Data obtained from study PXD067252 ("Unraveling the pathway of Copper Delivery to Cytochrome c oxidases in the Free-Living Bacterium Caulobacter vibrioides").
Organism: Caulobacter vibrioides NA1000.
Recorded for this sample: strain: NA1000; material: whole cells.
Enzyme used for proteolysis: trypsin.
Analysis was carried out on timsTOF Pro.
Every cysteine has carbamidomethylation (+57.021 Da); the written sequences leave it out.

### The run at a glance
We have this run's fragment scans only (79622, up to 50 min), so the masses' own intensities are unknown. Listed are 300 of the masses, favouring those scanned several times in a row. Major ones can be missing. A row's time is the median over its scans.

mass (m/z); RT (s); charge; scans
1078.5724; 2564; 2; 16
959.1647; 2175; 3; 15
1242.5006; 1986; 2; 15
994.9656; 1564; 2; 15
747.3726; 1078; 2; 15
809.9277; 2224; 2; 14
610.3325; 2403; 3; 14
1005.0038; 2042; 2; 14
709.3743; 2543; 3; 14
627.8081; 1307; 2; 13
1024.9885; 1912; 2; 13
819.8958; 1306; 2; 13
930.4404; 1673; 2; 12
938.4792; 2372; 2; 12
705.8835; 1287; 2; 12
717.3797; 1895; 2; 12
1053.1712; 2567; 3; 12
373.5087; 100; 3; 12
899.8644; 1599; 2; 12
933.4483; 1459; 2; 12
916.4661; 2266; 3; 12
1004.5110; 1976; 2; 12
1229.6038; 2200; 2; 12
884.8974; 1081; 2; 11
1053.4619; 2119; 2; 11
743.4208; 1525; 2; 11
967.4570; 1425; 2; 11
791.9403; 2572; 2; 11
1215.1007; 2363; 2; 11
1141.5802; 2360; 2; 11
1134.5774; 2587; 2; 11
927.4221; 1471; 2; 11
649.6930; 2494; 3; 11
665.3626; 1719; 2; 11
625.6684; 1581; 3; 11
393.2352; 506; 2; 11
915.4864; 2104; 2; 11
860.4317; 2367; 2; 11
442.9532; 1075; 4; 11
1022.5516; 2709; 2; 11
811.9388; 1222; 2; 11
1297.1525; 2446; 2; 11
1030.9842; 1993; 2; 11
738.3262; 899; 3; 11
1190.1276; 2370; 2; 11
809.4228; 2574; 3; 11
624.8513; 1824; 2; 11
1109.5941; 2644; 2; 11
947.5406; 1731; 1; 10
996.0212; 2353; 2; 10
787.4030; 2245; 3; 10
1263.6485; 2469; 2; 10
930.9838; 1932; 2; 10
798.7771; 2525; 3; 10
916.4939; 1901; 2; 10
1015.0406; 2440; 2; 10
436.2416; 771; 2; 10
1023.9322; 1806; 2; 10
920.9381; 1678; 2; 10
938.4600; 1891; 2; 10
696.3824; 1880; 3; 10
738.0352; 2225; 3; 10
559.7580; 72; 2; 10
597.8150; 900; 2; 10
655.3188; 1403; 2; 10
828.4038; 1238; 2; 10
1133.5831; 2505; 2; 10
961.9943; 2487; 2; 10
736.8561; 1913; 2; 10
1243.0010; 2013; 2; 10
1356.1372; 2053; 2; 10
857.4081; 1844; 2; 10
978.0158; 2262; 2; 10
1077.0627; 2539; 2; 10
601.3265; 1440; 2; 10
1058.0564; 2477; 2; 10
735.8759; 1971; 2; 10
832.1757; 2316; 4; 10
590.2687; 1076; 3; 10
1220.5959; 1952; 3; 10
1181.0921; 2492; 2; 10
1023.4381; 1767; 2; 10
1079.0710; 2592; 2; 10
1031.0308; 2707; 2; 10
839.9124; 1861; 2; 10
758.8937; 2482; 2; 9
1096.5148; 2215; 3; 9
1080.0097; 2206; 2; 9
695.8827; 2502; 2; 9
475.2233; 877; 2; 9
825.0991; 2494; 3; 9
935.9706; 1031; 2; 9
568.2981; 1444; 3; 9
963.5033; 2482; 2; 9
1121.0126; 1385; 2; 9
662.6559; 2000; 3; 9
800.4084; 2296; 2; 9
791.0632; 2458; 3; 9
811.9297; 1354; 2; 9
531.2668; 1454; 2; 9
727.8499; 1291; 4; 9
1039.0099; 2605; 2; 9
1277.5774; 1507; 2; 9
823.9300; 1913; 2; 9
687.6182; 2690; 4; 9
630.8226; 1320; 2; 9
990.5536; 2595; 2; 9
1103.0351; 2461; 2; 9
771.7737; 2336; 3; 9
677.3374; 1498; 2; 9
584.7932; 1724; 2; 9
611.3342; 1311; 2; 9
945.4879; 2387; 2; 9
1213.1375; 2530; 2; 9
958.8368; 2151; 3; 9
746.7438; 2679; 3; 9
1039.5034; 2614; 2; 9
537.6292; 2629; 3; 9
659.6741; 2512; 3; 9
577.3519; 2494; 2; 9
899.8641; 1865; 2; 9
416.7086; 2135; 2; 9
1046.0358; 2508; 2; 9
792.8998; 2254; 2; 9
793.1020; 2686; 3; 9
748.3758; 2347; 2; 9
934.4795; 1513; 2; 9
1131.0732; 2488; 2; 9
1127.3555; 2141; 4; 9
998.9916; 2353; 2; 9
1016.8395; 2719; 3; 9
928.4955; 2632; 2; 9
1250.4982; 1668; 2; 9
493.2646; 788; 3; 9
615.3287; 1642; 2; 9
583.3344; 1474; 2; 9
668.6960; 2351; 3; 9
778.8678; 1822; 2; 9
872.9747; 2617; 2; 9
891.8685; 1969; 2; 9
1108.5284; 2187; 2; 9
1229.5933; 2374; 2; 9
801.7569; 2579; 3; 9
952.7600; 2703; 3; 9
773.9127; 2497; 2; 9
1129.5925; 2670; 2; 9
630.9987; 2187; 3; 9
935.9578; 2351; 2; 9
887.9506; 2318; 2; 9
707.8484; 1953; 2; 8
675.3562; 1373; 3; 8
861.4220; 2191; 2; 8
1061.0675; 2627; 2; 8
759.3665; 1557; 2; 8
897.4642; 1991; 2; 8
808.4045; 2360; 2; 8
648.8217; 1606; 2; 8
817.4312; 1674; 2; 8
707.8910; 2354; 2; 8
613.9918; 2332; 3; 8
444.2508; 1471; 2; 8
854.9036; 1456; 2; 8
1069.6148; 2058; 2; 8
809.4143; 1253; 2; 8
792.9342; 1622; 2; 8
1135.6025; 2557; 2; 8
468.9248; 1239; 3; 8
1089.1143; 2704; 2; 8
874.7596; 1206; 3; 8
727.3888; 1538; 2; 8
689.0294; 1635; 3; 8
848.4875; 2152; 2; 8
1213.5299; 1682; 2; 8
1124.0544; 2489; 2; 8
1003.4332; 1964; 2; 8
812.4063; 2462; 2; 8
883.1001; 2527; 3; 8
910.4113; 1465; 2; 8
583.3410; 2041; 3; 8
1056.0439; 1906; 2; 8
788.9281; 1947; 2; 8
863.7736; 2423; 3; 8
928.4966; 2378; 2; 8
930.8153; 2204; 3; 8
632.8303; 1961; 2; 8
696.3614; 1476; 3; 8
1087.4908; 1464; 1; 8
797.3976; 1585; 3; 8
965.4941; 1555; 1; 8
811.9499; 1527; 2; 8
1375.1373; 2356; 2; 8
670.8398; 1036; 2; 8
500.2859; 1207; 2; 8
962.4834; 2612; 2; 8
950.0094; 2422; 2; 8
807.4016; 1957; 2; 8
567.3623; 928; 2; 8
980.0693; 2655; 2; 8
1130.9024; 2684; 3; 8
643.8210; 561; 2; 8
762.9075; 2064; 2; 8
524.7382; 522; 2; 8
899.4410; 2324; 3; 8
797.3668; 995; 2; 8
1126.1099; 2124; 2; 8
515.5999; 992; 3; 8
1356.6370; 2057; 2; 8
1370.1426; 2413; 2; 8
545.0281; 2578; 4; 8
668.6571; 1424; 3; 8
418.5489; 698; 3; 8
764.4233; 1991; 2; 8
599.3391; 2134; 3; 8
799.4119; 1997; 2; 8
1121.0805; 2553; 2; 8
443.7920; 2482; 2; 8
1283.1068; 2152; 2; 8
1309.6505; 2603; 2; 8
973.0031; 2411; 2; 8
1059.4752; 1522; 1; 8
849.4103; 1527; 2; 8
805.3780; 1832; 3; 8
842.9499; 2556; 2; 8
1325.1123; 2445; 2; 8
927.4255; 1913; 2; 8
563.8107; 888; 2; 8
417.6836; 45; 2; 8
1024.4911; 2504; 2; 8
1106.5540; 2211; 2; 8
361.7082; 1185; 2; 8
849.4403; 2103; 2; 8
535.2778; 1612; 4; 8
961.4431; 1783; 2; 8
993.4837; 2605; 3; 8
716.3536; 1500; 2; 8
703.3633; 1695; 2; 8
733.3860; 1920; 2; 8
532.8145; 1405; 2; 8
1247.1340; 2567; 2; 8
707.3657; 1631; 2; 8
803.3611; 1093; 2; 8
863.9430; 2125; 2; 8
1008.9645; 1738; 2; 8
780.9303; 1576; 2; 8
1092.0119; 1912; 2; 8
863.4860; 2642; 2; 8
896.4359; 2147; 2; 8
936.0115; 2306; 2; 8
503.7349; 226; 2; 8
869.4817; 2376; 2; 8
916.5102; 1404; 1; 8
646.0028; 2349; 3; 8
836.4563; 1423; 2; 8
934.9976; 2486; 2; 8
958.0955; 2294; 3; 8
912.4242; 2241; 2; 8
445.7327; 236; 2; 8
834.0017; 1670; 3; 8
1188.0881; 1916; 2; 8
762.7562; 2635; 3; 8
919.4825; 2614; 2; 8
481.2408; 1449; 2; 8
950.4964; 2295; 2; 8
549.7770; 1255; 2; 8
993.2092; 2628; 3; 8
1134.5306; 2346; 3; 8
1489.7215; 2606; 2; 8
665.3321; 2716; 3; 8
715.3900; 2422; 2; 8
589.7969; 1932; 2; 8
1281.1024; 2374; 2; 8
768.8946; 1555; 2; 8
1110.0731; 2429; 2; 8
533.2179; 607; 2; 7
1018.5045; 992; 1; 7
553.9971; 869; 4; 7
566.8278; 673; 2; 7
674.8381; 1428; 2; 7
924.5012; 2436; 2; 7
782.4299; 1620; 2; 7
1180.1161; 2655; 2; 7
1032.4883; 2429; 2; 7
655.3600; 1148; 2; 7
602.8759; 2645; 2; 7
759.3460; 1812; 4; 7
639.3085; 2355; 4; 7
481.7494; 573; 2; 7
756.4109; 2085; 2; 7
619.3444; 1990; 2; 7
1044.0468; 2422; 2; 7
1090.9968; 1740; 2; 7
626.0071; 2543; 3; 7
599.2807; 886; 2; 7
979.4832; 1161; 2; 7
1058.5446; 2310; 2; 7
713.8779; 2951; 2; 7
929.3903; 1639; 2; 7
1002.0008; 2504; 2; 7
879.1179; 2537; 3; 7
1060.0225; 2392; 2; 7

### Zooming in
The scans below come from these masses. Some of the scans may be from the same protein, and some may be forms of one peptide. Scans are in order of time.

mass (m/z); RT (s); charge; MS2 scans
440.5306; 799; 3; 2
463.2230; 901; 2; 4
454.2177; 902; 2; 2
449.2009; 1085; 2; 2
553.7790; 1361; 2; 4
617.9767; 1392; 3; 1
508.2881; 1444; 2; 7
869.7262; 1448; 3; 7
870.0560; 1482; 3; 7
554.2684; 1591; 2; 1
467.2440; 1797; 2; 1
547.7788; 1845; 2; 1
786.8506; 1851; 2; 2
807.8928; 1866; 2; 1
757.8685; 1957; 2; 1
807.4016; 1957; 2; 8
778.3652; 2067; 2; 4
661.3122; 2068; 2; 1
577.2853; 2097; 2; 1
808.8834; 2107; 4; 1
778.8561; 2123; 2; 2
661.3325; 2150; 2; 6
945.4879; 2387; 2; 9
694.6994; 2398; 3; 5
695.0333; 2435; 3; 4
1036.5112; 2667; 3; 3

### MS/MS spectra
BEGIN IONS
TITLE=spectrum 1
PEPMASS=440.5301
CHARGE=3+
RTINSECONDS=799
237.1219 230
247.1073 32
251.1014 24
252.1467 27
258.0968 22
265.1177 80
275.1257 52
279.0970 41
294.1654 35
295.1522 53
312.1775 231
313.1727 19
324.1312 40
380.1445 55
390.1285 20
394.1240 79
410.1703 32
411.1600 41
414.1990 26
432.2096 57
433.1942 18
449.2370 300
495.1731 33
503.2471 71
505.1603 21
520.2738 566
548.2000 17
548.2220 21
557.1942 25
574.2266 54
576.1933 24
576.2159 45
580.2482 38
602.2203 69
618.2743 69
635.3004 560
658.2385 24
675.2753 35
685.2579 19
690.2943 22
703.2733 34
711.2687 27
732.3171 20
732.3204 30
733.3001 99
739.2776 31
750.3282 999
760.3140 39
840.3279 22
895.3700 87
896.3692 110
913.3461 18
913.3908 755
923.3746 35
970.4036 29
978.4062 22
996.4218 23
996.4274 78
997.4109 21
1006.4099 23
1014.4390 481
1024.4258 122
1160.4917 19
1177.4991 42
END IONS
Possible identities: {"AAYTYDDAHHR": "near certain, 99%"}
Fragment ions: 237.1219 [int. YT-CO], 247.1073 [int. YT-H2O], 251.1014 [int. YD-CO], 265.1177 [int. YT], 275.1257 [int. HH], 279.0970 [int. YD], 294.1654 [y2-H2O], 295.1522 [y2-NH3], 312.1775 [y2], 324.1312 [int. DAH], 380.1445 [int. TYD], 394.1240 [int. YDD], 432.2096 [y3-NH3], 449.2370 [y3], 495.1731 [int. TYDD], 503.2471 [y4-NH3], 520.2738 [y4], 580.2482 [y9-H2O 2+], 618.2743 [y5-NH3], 635.3004 [y5], 732.3171 [y6-H2O], 733.3001 [y6-NH3], 750.3282 [y6], 896.3692 [y7-NH3], 913.3908 [y7], 996.4274 [y8-H2O], 997.4109 [y8-NH3], 1014.4390 [y8], 1177.4991 [y9]

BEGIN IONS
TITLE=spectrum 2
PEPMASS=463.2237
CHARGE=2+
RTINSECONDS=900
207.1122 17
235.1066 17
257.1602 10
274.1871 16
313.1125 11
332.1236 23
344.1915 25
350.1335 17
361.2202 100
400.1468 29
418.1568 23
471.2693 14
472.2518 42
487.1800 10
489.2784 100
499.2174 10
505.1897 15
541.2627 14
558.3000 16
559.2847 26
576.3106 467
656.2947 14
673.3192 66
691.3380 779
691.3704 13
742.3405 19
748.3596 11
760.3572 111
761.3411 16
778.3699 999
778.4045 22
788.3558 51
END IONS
Possible identities: {"FSDSQSVR": "near certain, 99%"}
Fragment ions: 207.1122 [a2], 235.1066 [b2], 257.1602 [y2-NH3], 274.1871 [y2], 332.1236 [b3-H2O], 344.1915 [y3-NH3], 350.1335 [b3], 361.2202 [y3], 418.1568 [int. SDSQ], 471.2693 [y4-H2O], 472.2518 [y4-NH3], 489.2784 [y4], 558.3000 [y5-H2O], 559.2847 [y5-NH3], 576.3106 [y5], 691.3380 [y6], 760.3572 [y7-H2O], 761.3411 [y7-NH3], 778.3699 [y7]

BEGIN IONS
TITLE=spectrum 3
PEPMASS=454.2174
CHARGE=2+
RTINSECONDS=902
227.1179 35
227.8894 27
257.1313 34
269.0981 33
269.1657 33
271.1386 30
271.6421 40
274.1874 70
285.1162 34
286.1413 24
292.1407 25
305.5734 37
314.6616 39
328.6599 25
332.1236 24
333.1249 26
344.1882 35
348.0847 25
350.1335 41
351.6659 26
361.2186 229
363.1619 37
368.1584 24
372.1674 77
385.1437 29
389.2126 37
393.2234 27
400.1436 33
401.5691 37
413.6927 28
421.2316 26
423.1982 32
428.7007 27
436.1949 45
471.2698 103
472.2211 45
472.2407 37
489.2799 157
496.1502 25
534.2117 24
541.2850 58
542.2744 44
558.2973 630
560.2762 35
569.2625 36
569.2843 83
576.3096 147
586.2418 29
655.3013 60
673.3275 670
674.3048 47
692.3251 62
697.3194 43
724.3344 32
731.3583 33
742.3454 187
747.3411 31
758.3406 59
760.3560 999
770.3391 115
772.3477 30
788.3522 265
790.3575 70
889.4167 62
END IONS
Compared with scan 2, this peptide measures about 18.01 Da lighter. Shared peaks include scan 2's b3, y2, y3 and y4. Shifted by that mass: scan 2's y5 to 558.2973, y6 to 673.3275, y7 to 760.3560.
Possible identities: {"FSDS(-h2o)QSVR": "very likely, 85%", "another sequence or form": "long shot, 15%"}
Fragment ions: 271.1386 [y5-NH3 2+], 274.1874 [y2], 285.1162 [int. S(-h2o)QS], 332.1236 [b3-H2O], 344.1882 [y3-NH3], 350.1335 [b3], 361.2186 [y3], 372.1674 [y7-NH3 2+], 400.1436 [int. SDS(-h2o)Q], 471.2698 [y4-H2O], 489.2799 [y4], 558.2973 [y5], 673.3275 [y6], 742.3454 [y7-H2O], 760.3560 [y7]

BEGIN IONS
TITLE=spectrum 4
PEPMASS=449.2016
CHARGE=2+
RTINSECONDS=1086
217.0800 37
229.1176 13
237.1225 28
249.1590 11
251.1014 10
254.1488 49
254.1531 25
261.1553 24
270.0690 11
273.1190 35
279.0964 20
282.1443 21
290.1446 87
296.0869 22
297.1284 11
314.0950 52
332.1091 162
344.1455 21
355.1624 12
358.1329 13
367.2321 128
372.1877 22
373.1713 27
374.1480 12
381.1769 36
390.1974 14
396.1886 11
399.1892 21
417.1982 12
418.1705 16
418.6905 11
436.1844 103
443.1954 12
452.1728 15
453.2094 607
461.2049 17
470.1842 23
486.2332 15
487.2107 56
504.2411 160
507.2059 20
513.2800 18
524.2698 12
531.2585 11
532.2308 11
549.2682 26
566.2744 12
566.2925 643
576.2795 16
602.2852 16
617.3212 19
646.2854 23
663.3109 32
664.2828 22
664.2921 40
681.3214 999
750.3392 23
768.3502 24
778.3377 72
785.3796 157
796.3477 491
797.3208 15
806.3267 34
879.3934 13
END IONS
Possible identities: {"TDDLYDR": "near certain, 99%"}
Fragment ions: 217.0800 [b2], 229.1176 [int. DL], 251.1014 [int. YD-CO], 273.1190 [y2-NH3], 279.0964 [int. YD], 290.1446 [y2], 314.0950 [b3-H2O], 332.1091 [b3], 344.1455 [int. DDL], 436.1844 [y3-NH3], 453.2094 [y3], 507.2059 [int. DDLY], 549.2682 [y4-NH3], 566.2925 [y4], 663.3109 [y5-H2O], 664.2921 [y5-NH3], 681.3214 [y5], 778.3377 [y6-H2O], 796.3477 [y6]

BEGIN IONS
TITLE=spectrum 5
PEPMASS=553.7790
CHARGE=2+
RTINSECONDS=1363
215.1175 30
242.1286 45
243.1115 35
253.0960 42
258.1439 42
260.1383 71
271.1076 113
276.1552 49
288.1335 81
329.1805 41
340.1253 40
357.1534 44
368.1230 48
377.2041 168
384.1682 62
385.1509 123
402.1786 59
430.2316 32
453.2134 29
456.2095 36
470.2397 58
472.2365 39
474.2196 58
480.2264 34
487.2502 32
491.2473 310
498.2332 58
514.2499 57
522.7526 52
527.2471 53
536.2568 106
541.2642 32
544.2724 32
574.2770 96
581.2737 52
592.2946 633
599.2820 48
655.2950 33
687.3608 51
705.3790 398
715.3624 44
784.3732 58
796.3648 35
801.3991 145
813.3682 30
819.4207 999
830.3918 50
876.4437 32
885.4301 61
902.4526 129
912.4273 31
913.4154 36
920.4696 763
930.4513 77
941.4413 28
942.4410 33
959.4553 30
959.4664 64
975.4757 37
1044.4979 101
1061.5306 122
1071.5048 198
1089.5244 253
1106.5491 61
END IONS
Possible identities: {"WTNLTNTEK": "near certain, 99%"}
Fragment ions: 258.1439 [y2-H2O], 260.1383 [a2], 276.1552 [y2], 288.1335 [b2], 329.1805 [int. TNL], 377.2041 [y3], 384.1682 [b3-H2O], 385.1509 [b3-NH3], 402.1786 [b3], 430.2316 [int. TNLT], 474.2196 [y4-NH3], 491.2473 [y4], 498.2332 [b4-NH3], 592.2946 [y5], 599.2820 [b5-NH3], 705.3790 [y6], 819.4207 [y7], 902.4526 [y8-H2O], 920.4696 [y8], 942.4410 [b8-H2O], 1106.5491 [p]

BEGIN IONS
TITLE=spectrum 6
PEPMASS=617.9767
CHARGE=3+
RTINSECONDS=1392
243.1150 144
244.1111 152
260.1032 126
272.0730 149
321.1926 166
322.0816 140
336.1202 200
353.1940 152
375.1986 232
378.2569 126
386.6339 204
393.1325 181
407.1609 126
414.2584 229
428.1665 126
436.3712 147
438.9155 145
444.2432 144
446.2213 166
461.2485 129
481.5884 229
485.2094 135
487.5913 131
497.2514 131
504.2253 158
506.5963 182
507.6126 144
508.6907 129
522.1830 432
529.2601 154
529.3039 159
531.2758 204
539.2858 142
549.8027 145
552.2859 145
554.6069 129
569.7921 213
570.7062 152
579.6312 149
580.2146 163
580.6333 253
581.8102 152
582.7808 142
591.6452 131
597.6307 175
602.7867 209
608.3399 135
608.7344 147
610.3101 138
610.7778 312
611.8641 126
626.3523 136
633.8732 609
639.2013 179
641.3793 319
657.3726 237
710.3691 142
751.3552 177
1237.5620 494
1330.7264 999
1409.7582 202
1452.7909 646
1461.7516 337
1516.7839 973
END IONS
Possible identities: {"DGYGEPIKTADGGIM(ox)RR": "very likely, 85%", "another sequence or form": "long shot, 15%"}
Fragment ions: 336.1202 [b3], 353.1940 [y6 2+], 414.2584 [y3-CH4SO], 446.2213 [y8 2+], 522.1830 [b5], 552.2859 [y10-NH3 2+], 579.6312 [y16 3+], 602.7867 [b12 2+], 608.3399 [y11-H2O 2+], 626.3523 [int. PIKTAD], 641.3793 [y6-CH4SO], 1330.7264 [y12], 1452.7909 [y14-CH4SO], 1516.7839 [y14]

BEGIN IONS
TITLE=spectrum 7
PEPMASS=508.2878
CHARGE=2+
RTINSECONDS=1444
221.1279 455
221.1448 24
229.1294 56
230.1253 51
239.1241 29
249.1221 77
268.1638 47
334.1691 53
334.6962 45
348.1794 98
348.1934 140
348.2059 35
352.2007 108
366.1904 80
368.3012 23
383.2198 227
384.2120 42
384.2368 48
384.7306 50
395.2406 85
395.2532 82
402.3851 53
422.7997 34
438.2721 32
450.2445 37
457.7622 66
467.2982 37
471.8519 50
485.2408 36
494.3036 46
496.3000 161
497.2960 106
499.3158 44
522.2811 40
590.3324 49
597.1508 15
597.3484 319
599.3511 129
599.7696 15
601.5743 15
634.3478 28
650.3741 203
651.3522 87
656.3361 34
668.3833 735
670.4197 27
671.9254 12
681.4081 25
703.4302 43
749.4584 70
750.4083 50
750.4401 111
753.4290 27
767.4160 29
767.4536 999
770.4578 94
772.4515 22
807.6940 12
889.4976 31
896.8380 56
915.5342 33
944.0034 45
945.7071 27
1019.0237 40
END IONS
Possible identities: {"TFVATIHAR": "near certain, 99%"}
Fragment ions: 221.1279 [a2], 229.1294 [y2-NH3], 249.1221 [b2], 334.6962 [y6 2+], 348.1934 [b3], 352.2007 [int. TIH], 366.1904 [y3-NH3], 383.2198 [y3], 384.2368 [y7 2+], 457.7622 [y8 2+], 496.3000 [y4], 597.3484 [y5], 650.3741 [y6-H2O], 651.3522 [y6-NH3], 668.3833 [y6], 750.4401 [y7-NH3], 767.4536 [y7]

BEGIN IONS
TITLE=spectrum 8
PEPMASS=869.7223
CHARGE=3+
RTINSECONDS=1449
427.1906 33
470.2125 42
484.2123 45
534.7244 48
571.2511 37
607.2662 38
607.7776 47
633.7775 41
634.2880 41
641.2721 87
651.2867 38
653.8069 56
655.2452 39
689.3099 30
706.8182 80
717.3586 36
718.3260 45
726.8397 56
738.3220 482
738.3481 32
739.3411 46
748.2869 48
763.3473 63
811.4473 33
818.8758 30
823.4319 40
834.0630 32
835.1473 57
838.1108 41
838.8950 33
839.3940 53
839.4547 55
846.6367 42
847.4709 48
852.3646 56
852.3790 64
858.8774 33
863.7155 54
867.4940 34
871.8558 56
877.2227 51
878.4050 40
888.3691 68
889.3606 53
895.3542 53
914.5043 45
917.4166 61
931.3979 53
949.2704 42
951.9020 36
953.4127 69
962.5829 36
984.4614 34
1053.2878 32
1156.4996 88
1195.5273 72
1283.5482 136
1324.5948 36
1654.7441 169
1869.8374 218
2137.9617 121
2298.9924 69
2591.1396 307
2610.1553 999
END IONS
Possible identities: {"EDTCARPTPGAGAQIETNPGNCYK": "very likely, 90%"}
Fragment ions: 470.2125 [y3], 534.7244 [b10-NH3 2+], 607.2662 [b12 2+], 633.7775 [b13-H2O 2+], 641.2721 [y5], 689.3099 [y12-NH3 2+], 706.8182 [b14 2+], 738.3220 [y6], 763.3473 [b15 2+], 818.8758 [b16-H2O 2+], 838.8950 [y16 2+], 839.3940 [y16 2+ iso1], 852.3646 [y7], 863.7155 [p-H2O 3+], 878.4050 [b17 2+], 931.3979 [b8], 953.4127 [y8], 1156.4996 [b11], 1195.5273 [y10], 1654.7441 [b16], 1869.8374 [b18], 2137.9617 [b21]

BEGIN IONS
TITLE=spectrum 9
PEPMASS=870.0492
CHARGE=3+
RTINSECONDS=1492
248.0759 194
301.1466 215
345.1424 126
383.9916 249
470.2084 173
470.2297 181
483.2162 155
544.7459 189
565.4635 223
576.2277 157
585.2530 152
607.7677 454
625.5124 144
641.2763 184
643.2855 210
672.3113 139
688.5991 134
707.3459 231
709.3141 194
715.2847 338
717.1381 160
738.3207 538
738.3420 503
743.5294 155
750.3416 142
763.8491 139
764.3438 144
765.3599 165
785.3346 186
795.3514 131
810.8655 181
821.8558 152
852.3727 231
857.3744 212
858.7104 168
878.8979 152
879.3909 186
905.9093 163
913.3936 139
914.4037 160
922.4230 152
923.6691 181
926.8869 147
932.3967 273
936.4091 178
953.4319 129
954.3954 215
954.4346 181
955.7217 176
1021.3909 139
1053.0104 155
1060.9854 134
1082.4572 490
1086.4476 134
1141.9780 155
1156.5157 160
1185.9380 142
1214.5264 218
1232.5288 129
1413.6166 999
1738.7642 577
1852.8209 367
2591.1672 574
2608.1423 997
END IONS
Possible identities: unknown

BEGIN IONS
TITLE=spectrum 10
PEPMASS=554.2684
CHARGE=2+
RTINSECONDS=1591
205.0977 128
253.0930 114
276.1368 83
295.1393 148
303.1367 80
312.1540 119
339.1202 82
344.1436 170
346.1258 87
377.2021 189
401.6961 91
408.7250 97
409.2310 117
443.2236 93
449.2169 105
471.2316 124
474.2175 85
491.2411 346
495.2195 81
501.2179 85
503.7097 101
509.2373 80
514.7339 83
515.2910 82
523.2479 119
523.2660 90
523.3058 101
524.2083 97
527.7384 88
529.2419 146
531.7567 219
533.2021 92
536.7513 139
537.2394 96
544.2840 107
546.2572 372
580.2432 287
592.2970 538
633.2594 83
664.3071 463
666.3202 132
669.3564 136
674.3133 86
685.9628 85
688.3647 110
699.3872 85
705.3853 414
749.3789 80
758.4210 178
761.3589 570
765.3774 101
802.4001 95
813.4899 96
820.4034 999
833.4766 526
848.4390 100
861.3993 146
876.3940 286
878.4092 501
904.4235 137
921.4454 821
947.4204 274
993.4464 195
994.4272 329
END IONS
Against scan 5, the neutral mass is about 0.98 Da heavier. Shared peaks include scan 5's y3, y4, y5 and y6. Shifted by that mass: scan 5's y7 to 820.4034, y8 to 921.4454.
Possible identities: {"WTN(deam)LTNTEK": "near certain, 99%"}
Fragment ions: 377.2021 [y3], 401.6961 [y7-H2O 2+], 474.2175 [y4-NH3], 491.2411 [y4], 592.2970 [y5], 688.3647 [y6-NH3], 705.3853 [y6], 802.4001 [y7-H2O], 820.4034 [y7], 904.4235 [y8-NH3], 921.4454 [y8]

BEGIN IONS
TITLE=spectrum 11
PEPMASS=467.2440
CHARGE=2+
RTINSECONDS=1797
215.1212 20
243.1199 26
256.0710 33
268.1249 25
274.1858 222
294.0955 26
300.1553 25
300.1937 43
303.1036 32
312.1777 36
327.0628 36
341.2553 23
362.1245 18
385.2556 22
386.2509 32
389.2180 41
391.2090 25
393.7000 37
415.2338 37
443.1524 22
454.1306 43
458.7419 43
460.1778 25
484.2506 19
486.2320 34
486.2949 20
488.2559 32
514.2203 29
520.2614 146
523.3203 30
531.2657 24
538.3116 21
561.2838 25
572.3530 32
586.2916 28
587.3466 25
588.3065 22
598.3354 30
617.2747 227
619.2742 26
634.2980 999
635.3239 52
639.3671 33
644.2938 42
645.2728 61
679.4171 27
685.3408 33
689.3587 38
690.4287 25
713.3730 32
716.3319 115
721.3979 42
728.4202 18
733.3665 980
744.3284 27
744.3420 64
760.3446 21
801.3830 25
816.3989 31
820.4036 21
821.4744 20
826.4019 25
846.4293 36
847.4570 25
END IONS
Possible identities: {"SLVNMDVR": "near certain, 99%"}
Fragment ions: 274.1858 [y2], 300.1937 [b3], 389.2180 [y3], 520.2614 [y4], 617.2747 [y5-NH3], 634.2980 [y5], 716.3319 [y6-NH3], 733.3665 [y6]

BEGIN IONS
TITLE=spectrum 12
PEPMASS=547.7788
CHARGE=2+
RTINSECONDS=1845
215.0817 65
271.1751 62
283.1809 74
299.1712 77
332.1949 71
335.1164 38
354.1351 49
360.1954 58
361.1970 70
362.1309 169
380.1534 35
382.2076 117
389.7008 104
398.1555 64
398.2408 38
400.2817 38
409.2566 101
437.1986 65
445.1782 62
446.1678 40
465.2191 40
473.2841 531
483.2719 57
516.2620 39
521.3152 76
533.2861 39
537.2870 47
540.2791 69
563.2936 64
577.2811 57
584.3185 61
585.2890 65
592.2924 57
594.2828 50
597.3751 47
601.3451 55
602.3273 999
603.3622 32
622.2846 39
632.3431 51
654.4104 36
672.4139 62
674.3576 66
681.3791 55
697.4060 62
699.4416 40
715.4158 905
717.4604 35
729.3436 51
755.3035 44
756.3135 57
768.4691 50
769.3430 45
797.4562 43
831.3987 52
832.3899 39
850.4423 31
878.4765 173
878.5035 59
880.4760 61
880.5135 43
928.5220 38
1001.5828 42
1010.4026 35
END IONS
Possible identities: {"DTYLQ(deam)INAR": "near certain, 99%"}
Fragment ions: 299.1712 [int. INA], 473.2841 [y4], 602.3273 [y5], 715.4158 [y6], 878.4765 [y7]

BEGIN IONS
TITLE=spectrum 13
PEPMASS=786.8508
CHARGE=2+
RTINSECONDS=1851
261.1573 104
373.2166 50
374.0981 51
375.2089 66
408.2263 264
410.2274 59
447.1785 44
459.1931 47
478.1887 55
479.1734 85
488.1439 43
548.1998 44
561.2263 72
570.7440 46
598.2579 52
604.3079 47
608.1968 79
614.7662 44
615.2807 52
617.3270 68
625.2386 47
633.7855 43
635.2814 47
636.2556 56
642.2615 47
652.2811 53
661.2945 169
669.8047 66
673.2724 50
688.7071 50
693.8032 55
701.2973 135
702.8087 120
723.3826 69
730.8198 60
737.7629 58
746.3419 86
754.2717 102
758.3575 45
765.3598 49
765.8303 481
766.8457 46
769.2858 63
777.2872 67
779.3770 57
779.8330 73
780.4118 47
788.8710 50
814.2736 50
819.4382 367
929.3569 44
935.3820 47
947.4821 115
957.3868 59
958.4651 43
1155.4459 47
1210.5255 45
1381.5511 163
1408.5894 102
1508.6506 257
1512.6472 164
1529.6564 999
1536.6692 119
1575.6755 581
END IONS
Possible identities: {"FSQDM(ox)Q(deam)PTNVFGGK": "likely, 70%", "FSQ(deam)DM(ox)QPTNVFGGK": "long shot, 25%"}
The site of the modification is ambiguous.
Fragment ions under the best match: 261.1573 [y3], 408.2263 [y4], 410.2274 [y8 2+], 478.1887 [b4], 604.3079 [y6-NH3], 608.1968 [b5-NH3], 625.2386 [b5], 661.2945 [y12-NH3 2+], 669.8047 [y12 2+], 754.2717 [b6], 819.4382 [y8], 1210.5255 [y11], 1408.5894 [b13-H2O]

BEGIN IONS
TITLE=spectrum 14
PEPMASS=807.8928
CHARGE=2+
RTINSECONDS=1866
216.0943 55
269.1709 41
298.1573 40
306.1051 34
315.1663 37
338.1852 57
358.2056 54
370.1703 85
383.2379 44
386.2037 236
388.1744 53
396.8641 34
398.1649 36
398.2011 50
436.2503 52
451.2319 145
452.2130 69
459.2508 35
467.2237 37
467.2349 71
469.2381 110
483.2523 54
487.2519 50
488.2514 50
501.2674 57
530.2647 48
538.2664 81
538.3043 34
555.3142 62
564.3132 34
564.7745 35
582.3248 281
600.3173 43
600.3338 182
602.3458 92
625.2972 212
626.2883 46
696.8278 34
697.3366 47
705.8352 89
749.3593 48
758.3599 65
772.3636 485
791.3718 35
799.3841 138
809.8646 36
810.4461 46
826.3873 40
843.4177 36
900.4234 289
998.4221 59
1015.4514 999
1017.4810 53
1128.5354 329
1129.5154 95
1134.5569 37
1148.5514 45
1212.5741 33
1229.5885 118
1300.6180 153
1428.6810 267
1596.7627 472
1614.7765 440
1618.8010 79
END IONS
Possible identities: {"VSQATLN(deam)QFSAEYR": "very likely, 95%"}
Fragment ions: 315.1663 [b3], 338.1852 [y2], 386.2037 [b4], 467.2237 [y3], 469.2381 [b5-H2O], 487.2519 [b5], 538.2664 [y4], 564.7745 [y9 2+], 582.3248 [b6-H2O], 600.3338 [b6], 625.2972 [y5], 705.8352 [y12-H2O 2+], 749.3593 [y13-H2O 2+], 758.3599 [y13 2+], 772.3636 [y6], 799.3841 [p-NH3 2+], 826.3873 [b8-NH3], 843.4177 [b8], 900.4234 [y7], 998.4221 [y8-NH3], 1015.4514 [y8], 1128.5354 [y9], 1148.5514 [b11], 1212.5741 [y10-NH3], 1229.5885 [y10], 1300.6180 [y11], 1428.6810 [y12], 1614.7765 [p]

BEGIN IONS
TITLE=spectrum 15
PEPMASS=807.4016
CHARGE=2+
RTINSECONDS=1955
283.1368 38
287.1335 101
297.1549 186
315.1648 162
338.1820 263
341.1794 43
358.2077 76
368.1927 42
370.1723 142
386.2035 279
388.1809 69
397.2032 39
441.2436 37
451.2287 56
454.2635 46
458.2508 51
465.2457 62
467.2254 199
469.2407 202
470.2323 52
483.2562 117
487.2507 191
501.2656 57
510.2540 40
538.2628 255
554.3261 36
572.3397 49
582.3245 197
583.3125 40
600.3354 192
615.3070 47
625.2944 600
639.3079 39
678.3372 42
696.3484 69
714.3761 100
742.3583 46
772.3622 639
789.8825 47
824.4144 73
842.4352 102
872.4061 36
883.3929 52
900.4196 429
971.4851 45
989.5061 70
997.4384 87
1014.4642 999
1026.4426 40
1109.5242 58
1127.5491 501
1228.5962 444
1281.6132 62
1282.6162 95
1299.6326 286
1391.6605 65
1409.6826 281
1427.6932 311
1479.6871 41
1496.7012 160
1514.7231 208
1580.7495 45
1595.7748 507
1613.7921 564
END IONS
Against scan 14, this peptide measures about 0.98 Da lighter. The peaks in common include that scan's b5, b6, y2, y3, y4, y5, y6 and y7. Moved by the same mass: scan 14's b8 to 842.4352, y8 to 1014.4642, y9 to 1127.5491, y10 to 1228.5962, y11 to 1299.6326.
Possible identities: {"VSQATLNQFSAEYR": "near certain, 99%"}
Fragment ions: 287.1335 [int. SQA], 297.1549 [b3-H2O], 315.1648 [b3], 338.1820 [y2], 358.2077 [a4], 368.1927 [b4-H2O], 386.2035 [b4], 388.1809 [int. SQAT], 467.2254 [y3], 469.2407 [b5-H2O], 487.2507 [b5], 538.2628 [y4], 572.3397 [a6], 582.3245 [b6-H2O], 583.3125 [b6-NH3], 600.3354 [b6], 625.2944 [y5], 714.3761 [b7], 772.3622 [y6], 842.4352 [b8], 883.3929 [y7-NH3], 900.4196 [y7], 989.5061 [b9], 997.4384 [y8-NH3], 1014.4642 [y8], 1127.5491 [y9], 1228.5962 [y10], 1281.6132 [y11-H2O], 1282.6162 [y11-NH3], 1299.6326 [y11], 1409.6826 [y12-H2O], 1427.6932 [y12], 1496.7012 [y13-H2O], 1514.7231 [y13], 1613.7921 [p]

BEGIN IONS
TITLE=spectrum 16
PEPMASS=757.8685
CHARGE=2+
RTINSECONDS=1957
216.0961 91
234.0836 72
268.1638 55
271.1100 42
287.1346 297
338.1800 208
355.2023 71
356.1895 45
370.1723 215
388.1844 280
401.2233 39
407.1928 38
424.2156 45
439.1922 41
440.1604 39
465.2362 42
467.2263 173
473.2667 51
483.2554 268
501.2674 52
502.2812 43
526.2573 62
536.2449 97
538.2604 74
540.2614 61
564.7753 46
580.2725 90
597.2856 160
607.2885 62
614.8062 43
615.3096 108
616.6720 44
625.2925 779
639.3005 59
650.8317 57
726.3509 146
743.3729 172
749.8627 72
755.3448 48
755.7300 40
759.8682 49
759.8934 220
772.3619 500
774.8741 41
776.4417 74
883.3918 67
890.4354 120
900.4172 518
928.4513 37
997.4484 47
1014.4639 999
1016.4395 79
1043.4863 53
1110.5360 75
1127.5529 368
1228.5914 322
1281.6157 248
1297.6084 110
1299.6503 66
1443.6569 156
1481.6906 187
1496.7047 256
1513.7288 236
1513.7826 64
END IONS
Compared with scan 15, this peptide measures about 99.07 Da lighter. Recurring here: that scan's y4, y5, y6, y7, y8, y9, y10 and y11. Shifted by that mass: that scan's b3 to 216.0961 (b2 here), b4 to 287.1346 (b3 here), b5 to 388.1844 (b4 here), b6 to 501.2674 (b5 here), b7 to 615.3096 (b6 here).
Possible identities: {"SQATLNQFSAEYR": "near certain, 99%"}
Fragment ions: 216.0961 [b2], 287.1346 [b3], 338.1800 [y2], 370.1723 [b4-H2O], 388.1844 [b4], 467.2263 [y3], 483.2554 [b5-H2O], 501.2674 [b5], 538.2604 [y4], 607.2885 [y5-H2O], 614.8062 [y10 2+], 615.3096 [b6], 625.2925 [y5], 726.3509 [b7-NH3], 743.3729 [b7], 755.3448 [y6-NH3], 772.3619 [y6], 883.3918 [y7-NH3], 890.4354 [b8], 900.4172 [y7], 997.4484 [y8-NH3], 1014.4639 [y8], 1110.5360 [y9-NH3], 1127.5529 [y9], 1228.5914 [y10], 1281.6157 [y11-H2O], 1299.6503 [y11]

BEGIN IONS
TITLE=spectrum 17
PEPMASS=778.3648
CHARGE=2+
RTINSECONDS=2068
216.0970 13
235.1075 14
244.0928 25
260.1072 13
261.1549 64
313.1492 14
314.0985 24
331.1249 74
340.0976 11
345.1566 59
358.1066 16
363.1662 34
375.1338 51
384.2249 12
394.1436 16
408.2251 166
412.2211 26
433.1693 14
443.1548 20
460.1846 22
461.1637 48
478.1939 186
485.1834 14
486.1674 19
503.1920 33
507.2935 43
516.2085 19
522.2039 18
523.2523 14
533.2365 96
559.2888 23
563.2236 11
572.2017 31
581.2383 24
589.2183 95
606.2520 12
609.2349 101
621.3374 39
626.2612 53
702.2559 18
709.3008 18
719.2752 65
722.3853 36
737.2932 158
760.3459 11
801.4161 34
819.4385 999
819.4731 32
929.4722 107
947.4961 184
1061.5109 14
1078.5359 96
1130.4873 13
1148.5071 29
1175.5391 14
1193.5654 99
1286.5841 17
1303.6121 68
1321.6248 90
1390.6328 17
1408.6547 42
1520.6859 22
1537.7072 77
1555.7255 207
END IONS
Possible identities: {"FSQDMQPTNVFGGK": "near certain, 99%"}
Fragment ions: 216.0970 [int. SQ], 235.1075 [b2], 244.0928 [int. QD], 260.1072 [int. MQ], 261.1549 [y3], 313.1492 [int. PTN], 331.1249 [int. SQD], 345.1566 [b3-H2O], 363.1662 [b3], 375.1338 [int. QDM], 408.2251 [y4], 412.2211 [int. PTNV], 460.1846 [b4-H2O], 461.1637 [b4-NH3], 478.1939 [b4], 503.1920 [int. QDMQ], 507.2935 [y5], 559.2888 [int. PTNVF], 581.2383 [a5], 609.2349 [b5], 621.3374 [y6], 709.3008 [a6], 722.3853 [y7], 737.2932 [b6], 819.4385 [y8], 947.4961 [y9], 1061.5109 [y10-NH3], 1078.5359 [y10], 1130.4873 [b10-H2O], 1148.5071 [b10], 1193.5654 [y11], 1303.6121 [y12-H2O], 1321.6248 [y12], 1390.6328 [y13-H2O], 1408.6547 [y13], 1555.7255 [p]

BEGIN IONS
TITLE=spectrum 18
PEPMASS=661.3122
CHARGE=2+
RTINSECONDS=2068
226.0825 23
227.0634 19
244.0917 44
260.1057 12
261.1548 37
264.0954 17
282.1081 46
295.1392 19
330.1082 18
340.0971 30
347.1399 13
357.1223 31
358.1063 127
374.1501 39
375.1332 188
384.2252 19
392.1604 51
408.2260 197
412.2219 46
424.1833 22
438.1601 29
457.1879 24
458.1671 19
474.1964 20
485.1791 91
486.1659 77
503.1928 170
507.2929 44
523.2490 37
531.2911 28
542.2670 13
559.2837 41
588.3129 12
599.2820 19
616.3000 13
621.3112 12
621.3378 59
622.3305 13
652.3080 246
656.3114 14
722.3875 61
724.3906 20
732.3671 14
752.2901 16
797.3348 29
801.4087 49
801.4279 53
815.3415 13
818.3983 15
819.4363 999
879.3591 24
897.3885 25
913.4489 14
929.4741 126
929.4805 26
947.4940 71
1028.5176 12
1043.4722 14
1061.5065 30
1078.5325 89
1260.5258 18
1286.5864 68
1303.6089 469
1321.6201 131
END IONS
Against scan 17, this peptide measures about 234.11 Da lighter. The peaks in common include that scan's y3, y4, y5, y6, y7, y8, y9 and y10. Shifted by that mass: that scan's b4 to 244.0917 (b2 here), b5 to 375.1332 (b3 here), b6 to 503.1928 (b4 here).
Possible identities: {"QDMQPTNVFGGK": "near certain, 99%"}
Fragment ions: 226.0825 [b2-H2O], 227.0634 [b2-NH3], 244.0917 [b2], 260.1057 [int. MQ], 261.1548 [y3], 347.1399 [a3], 357.1223 [b3-H2O], 358.1063 [b3-NH3], 375.1332 [b3], 408.2260 [y4], 412.2219 [int. PTNV], 485.1791 [b4-H2O], 486.1659 [b4-NH3], 503.1928 [b4], 507.2929 [y5], 559.2837 [int. PTNVF], 621.3378 [y6], 652.3080 [p-H2O 2+], 722.3875 [y7], 797.3348 [b7-H2O], 801.4279 [y8-H2O], 815.3415 [b7], 819.4363 [y8], 897.3885 [b8-NH3], 929.4805 [y9-H2O], 947.4940 [y9], 1043.4722 [b9-H2O], 1061.5065 [y10-NH3], 1078.5325 [y10], 1321.6201 [p]

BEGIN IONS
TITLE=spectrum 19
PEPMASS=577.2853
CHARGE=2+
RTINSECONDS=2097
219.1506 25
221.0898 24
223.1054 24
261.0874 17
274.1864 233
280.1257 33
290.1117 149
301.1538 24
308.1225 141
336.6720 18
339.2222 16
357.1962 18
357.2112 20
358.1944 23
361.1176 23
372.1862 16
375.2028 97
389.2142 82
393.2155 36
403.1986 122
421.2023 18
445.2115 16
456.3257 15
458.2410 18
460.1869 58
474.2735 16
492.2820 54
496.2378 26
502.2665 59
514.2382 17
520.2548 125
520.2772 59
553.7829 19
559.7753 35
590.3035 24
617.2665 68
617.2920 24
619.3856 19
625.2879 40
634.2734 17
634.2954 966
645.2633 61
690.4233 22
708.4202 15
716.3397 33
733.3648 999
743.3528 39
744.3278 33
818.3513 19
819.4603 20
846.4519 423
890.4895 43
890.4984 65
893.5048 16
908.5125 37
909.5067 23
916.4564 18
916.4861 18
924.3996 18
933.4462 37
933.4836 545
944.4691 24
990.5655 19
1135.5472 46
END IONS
Compared with scan 11, the neutral mass is about 220.08 Da heavier. Recurring here: that scan's y2, y3, y4, y5 and y6. Moved by the same mass: that scan's b3 to 520.2772 (b5 here).
Possible identities: {"GYSLVNMDVR": "near certain, 99%"}
Fragment ions: 221.0898 [b2], 274.1864 [y2], 280.1257 [a3], 290.1117 [b3-H2O], 308.1225 [b3], 361.1176 [int. NMD], 372.1862 [y3-NH3], 389.2142 [y3], 393.2155 [a4], 403.1986 [b4-H2O], 421.2023 [b4], 458.2410 [y8-H2O 2+], 460.1869 [int. VNMD], 492.2820 [a5], 502.2665 [b5-H2O], 520.2548 [y4], 520.2772 [b5], 617.2665 [y5-NH3], 617.2920 [b6-NH3], 634.2954 [y5], 716.3397 [y6-NH3], 733.3648 [y6], 846.4519 [y7], 916.4564 [y8-NH3], 933.4836 [y8]

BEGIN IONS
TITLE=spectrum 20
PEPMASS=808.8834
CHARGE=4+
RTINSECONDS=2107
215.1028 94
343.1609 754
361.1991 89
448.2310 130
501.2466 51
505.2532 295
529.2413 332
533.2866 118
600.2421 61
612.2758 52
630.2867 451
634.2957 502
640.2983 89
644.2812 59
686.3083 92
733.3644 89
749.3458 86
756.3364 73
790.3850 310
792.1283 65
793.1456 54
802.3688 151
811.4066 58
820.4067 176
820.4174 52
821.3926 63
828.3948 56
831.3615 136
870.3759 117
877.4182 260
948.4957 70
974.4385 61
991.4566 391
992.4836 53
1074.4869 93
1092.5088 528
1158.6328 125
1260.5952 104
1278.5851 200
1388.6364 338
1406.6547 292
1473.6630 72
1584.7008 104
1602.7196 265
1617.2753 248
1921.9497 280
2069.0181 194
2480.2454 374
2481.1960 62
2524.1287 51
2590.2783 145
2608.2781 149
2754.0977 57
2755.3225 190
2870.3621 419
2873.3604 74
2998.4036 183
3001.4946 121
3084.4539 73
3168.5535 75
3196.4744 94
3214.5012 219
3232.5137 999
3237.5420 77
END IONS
Relative to scan 17, the neutral mass is about 1676.79 Da heavier. Moved by the same mass: scan 17's y10 to 2755.3225 (y26 here), y11 to 2870.3621 (y27 here), y12 to 2998.4036 (y28 here).
Possible identities: {"FSQDM(ox)QPTNVFGGKDGYGEPIKTADGGIMR": "very likely, 90%"}
Fragment ions: 343.1609 [int. DGGI], 533.2866 [y5], 820.4067 [y8], 948.4957 [y9], 1158.6328 [y11], 1921.9497 [y19], 2069.0181 [y20], 2480.2454 [y24], 2590.2783 [y25-H2O], 2608.2781 [y25], 2755.3225 [y26], 2870.3621 [y27], 2998.4036 [y28], 3232.5137 [p]

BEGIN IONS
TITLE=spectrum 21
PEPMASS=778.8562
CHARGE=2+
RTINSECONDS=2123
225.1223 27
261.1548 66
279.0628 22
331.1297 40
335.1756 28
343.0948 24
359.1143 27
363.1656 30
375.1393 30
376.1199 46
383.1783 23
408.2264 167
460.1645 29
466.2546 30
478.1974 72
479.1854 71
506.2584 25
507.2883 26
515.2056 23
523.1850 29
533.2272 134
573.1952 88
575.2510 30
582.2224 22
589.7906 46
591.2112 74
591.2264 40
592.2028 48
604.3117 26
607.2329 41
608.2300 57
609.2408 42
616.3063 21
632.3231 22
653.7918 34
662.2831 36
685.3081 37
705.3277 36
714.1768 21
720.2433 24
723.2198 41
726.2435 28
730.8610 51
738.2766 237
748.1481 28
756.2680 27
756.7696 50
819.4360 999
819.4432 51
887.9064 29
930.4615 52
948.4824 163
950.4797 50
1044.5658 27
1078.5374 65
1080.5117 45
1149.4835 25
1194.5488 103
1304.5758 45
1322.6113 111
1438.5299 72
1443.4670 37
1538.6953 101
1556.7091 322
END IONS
Compared with scan 17, this peptide measures about 0.98 Da heavier. The peaks in common include that scan's b3, b4, b5, y3, y4, y5 and y8. Shifted by that mass: that scan's b6 to 738.2766, b10 to 1149.4835, y9 to 948.4824, y11 to 1194.5488, y12 to 1322.6113.
Possible identities: {"FSQDMQ(deam)PTNVFGGK": "near certain, 99%"}
Fragment ions: 261.1548 [y3], 335.1756 [a3], 363.1656 [b3], 376.1199 [int. DMQ(deam)], 408.2264 [y4], 478.1974 [b4], 507.2883 [y5], 591.2264 [b5-H2O], 592.2028 [b5-NH3], 604.3117 [y6-NH3], 609.2408 [b5], 616.3063 [int. PTNVFG], 705.3277 [y13 2+], 738.2766 [b6], 819.4360 [y8], 930.4615 [y9-H2O], 948.4824 [y9], 1149.4835 [b10], 1194.5488 [y11], 1304.5758 [y12-H2O], 1322.6113 [y12], 1556.7091 [p]

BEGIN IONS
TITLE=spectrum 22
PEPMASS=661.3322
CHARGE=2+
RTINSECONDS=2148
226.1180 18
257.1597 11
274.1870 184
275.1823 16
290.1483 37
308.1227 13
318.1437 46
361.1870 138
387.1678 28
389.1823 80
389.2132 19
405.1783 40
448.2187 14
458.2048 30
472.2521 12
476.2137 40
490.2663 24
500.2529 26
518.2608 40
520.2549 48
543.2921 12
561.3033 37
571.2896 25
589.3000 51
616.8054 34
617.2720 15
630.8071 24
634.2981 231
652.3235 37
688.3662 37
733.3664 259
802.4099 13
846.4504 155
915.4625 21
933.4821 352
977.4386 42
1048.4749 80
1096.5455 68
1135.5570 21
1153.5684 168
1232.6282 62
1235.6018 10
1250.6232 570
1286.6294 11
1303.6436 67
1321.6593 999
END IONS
Against scan 19, the neutral mass is about 168.09 Da heavier. Shared peaks include scan 19's y2, y3, y4, y5, y6, y7 and y8. Shifted by that mass: that scan's b2 to 389.1823 (b4 here), b3 to 476.2137 (b5 here), b4 to 589.3000 (b6 here), b5 to 688.3662 (b7 here).
Possible identities: {"APGYSLVNMDVR": "near certain, 99%"}
Fragment ions: 226.1180 [b3], 257.1597 [y2-NH3], 274.1870 [y2], 308.1227 [int. GYS], 318.1437 [int. PGY], 361.1870 [a4], 389.1823 [b4], 389.2132 [y3], 405.1783 [int. PGYS], 448.2187 [a5], 458.2048 [b5-H2O], 476.2137 [b5], 518.2608 [int. PGYSL], 520.2549 [y4], 561.3033 [a6], 571.2896 [b6-H2O], 589.3000 [b6], 616.8054 [y11-H2O 2+], 617.2720 [y5-NH3], 634.2981 [y5], 652.3235 [p-H2O 2+], 688.3662 [b7], 733.3664 [y6], 802.4099 [b8], 846.4504 [y7], 933.4821 [y8], 1048.4749 [b10], 1096.5455 [y9], 1135.5570 [y10-H2O], 1153.5684 [y10], 1250.6232 [y11], 1321.6593 [p]

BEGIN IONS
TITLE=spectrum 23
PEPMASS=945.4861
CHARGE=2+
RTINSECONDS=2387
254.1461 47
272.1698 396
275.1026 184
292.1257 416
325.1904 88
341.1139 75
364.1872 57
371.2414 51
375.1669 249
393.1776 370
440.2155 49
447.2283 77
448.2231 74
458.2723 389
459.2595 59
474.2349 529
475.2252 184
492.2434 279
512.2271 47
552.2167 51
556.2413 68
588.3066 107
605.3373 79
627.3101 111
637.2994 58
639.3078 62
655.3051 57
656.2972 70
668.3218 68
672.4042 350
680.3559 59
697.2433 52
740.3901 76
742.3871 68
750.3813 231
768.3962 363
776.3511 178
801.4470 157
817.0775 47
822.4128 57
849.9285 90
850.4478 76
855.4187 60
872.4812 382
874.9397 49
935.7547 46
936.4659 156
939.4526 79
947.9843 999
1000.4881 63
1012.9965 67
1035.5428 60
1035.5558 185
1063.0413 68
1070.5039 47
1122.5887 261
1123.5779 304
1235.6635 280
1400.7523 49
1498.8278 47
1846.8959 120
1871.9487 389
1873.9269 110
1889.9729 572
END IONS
Possible identities: {"YQTVYISYAETISVPR": "near certain, 99%"}
Fragment ions: 272.1698 [y2], 275.1026 [b2-NH3], 292.1257 [b2], 364.1872 [int. TVY], 371.2414 [y3], 375.1669 [b3-H2O], 393.1776 [b3], 458.2723 [y4], 474.2349 [b4-H2O], 475.2252 [b4-NH3], 492.2434 [b4], 627.3101 [a5], 637.2994 [b5-H2O], 655.3051 [b5], 672.4042 [y6], 740.3901 [y13-H2O 2+], 750.3813 [b6-H2O], 768.3962 [b6], 801.4470 [y7], 855.4187 [b7], 872.4812 [y8], 936.4659 [p-H2O 2+], 1000.4881 [b8-H2O], 1035.5428 [y9], 1122.5887 [y10], 1235.6635 [y11], 1889.9729 [p]

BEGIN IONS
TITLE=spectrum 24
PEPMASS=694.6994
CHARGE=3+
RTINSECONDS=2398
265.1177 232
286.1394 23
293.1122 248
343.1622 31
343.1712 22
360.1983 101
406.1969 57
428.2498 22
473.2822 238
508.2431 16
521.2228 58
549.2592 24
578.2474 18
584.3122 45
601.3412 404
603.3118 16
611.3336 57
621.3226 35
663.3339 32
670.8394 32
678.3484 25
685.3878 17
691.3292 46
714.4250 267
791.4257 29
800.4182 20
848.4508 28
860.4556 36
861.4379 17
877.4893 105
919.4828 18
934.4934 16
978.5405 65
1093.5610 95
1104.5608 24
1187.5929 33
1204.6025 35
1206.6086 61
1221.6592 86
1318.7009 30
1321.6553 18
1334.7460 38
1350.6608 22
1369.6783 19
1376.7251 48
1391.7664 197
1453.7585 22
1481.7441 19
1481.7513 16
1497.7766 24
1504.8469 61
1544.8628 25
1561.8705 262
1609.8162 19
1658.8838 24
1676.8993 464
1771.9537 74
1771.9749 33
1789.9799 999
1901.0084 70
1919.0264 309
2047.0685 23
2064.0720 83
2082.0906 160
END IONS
Possible identities: {"YELDGLGLKDTYLQINAR": "near certain, 99%"}
Fragment ions: 265.1177 [a2], 286.1394 [int. LDG], 293.1122 [b2], 343.1622 [int. DGLG], 343.1712 [y3-NH3], 360.1983 [y3], 406.1969 [b3], 473.2822 [y4], 508.2431 [int. KDTY], 521.2228 [b4], 578.2474 [b5], 584.3122 [y5-NH3], 601.3412 [y5], 603.3118 [b11 2+], 611.3336 [y10 2+], 663.3339 [a6], 691.3292 [b6], 714.4250 [y6], 860.4556 [y7-NH3], 861.4379 [b8], 877.4893 [y7], 978.5405 [y8], 1093.5610 [y9], 1104.5608 [b10], 1187.5929 [b11-H2O], 1221.6592 [y10], 1334.7460 [y11], 1350.6608 [b12-H2O], 1391.7664 [y12], 1453.7585 [a13], 1481.7513 [b13], 1504.8469 [y13], 1561.8705 [y14], 1609.8162 [b14], 1658.8838 [y15-H2O], 1676.8993 [y15], 1771.9749 [y16-H2O], 1789.9799 [y16], 1901.0084 [y17-H2O], 1919.0264 [y17], 2082.0906 [p]

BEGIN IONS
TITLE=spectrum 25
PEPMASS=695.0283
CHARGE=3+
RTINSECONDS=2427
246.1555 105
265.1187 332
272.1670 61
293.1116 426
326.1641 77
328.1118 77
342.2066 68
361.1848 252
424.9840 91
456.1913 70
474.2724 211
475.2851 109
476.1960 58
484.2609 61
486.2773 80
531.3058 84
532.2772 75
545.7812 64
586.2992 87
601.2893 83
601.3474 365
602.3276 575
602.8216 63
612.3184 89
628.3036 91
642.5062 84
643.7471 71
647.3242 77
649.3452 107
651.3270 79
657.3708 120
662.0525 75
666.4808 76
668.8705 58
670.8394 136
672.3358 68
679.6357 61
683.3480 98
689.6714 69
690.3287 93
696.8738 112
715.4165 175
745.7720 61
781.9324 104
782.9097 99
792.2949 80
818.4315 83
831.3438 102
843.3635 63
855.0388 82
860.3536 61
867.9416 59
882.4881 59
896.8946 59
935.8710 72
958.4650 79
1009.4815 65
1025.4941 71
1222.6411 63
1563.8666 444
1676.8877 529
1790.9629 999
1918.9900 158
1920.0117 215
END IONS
Compared with scan 24, the neutral mass is about 0.99 Da heavier. Shared peaks include scan 24's b2. Moved by the same mass: that scan's y3 to 361.1848, y4 to 474.2724, y5 to 602.3276, y6 to 715.4165, y10 to 1222.6411.
Possible identities: {"YELDGLGLKDTYLQIN(deam)AR": "near certain, 98%"}
Fragment ions: 246.1555 [y2], 265.1187 [a2], 293.1116 [b2], 361.1848 [y3], 474.2724 [y4], 602.3276 [y5], 602.8216 [y10-H2O 2+], 696.8738 [y12 2+], 715.4165 [y6], 781.9324 [y14 2+], 1222.6411 [y10], 1790.9629 [y16], 1920.0117 [y17]

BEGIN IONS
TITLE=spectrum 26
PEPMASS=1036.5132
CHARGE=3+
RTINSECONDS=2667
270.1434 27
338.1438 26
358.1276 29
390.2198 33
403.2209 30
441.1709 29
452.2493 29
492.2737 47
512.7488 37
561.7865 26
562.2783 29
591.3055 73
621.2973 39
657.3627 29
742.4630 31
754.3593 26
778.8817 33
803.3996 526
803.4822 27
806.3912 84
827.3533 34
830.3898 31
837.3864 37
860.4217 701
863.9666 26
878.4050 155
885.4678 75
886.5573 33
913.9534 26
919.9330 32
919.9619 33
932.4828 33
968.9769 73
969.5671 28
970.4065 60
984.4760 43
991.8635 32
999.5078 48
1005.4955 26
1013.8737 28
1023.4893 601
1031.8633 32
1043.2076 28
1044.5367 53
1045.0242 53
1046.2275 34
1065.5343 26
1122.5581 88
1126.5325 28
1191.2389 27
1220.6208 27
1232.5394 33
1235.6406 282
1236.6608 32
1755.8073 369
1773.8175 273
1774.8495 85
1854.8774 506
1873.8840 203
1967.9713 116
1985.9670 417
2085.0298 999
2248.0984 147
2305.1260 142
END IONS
Possible identities: {"GSALTGGLDLNGDGDTLDTVLVYGPNTTNTR": "very likely, 90%"}
Fragment ions: 561.7865 [y10 2+], 657.3627 [b8], 803.3996 [y7], 860.4217 [y8], 885.4678 [b10], 968.9769 [y18 2+], 999.5078 [b11], 1023.4893 [y9], 1122.5581 [y10], 1235.6406 [y11], 1755.8073 [b19-H2O], 1773.8175 [b19], 1854.8774 [b20-H2O], 1967.9713 [b21-H2O], 1985.9670 [b21], 2085.0298 [b22], 2248.0984 [b23], 2305.1260 [b24]

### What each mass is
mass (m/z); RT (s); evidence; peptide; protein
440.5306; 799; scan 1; AAYTYDDAHHR; TonB-dependent receptor (A0A0H3C4Q2)
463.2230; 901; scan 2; FSDSQSVR; TonB-dependent receptor (A0A0H3C4Q2)
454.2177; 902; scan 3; FSDS(-h2o)QSVR; TonB-dependent receptor (A0A0H3C4Q2)
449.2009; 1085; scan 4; TDDLYDR; TonB-dependent receptor (A0A0H3C4Q2)
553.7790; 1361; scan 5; WTNLTNTEK; TonB-dependent receptor (A0A0H3C4Q2)
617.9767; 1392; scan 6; DGYGEPIKTADGGIM(ox)RR; TonB-dependent receptor (A0A0H3C4Q2)
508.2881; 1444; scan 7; TFVATIHAR; TonB-dependent receptor (A0A0H3C4Q2)
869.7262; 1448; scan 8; EDTCARPTPGAGAQIETNPGNCYK; TonB-dependent receptor (A0A0H3C4Q2)
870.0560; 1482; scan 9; unknown; -
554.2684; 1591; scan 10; WTN(deam)LTNTEK; TonB-dependent receptor (A0A0H3C4Q2)
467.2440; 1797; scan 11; SLVNMDVR; TonB-dependent receptor (A0A0H3C4Q2)
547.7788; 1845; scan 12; DTYLQ(deam)INAR; TonB-dependent receptor (A0A0H3C4Q2)
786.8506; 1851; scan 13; FSQDM(ox)Q(deam)PTNVFGGK (site uncertain); TonB-dependent receptor (A0A0H3C4Q2)
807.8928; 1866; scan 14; VSQATLN(deam)QFSAEYR; TonB-dependent receptor (A0A0H3C4Q2)
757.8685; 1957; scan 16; SQATLNQFSAEYR; TonB-dependent receptor (A0A0H3C4Q2)
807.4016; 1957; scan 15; VSQATLNQFSAEYR; TonB-dependent receptor (A0A0H3C4Q2)
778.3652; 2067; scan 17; FSQDMQPTNVFGGK; TonB-dependent receptor (A0A0H3C4Q2)
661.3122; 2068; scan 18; QDMQPTNVFGGK; TonB-dependent receptor (A0A0H3C4Q2)
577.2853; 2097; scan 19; GYSLVNMDVR; TonB-dependent receptor (A0A0H3C4Q2)
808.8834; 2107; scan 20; FSQDM(ox)QPTNVFGGKDGYGEPIKTADGGIMR; TonB-dependent receptor (A0A0H3C4Q2)
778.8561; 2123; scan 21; FSQDMQ(deam)PTNVFGGK; TonB-dependent receptor (A0A0H3C4Q2)
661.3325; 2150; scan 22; APGYSLVNMDVR; TonB-dependent receptor (A0A0H3C4Q2)
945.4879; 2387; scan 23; YQTVYISYAETISVPR; TonB-dependent receptor (A0A0H3C4Q2)
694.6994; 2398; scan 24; YELDGLGLKDTYLQINAR; TonB-dependent receptor (A0A0H3C4Q2)
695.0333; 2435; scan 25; YELDGLGLKDTYLQIN(deam)AR; TonB-dependent receptor (A0A0H3C4Q2)
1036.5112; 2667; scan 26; GSALTGGLDLNGDGDTLDTVLVYGPNTTNTR; TonB-dependent receptor (A0A0H3C4Q2)

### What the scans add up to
- Scans 1, 2, 3, 4, 5, 6, 7, 8, 10, 11, 12, 13, 14, 15, 16, 17, 18, 19, 20, 21, 22, 23, 24, 25 and 26: 19 peptides of TonB-dependent receptor (CCNA_00210, A0A0H3C4Q2). These scans cover residues 276-299, 357-387, 399-417, 425-455, 459-472, 565-587, 728-766 and 794-802 of its 803 residues.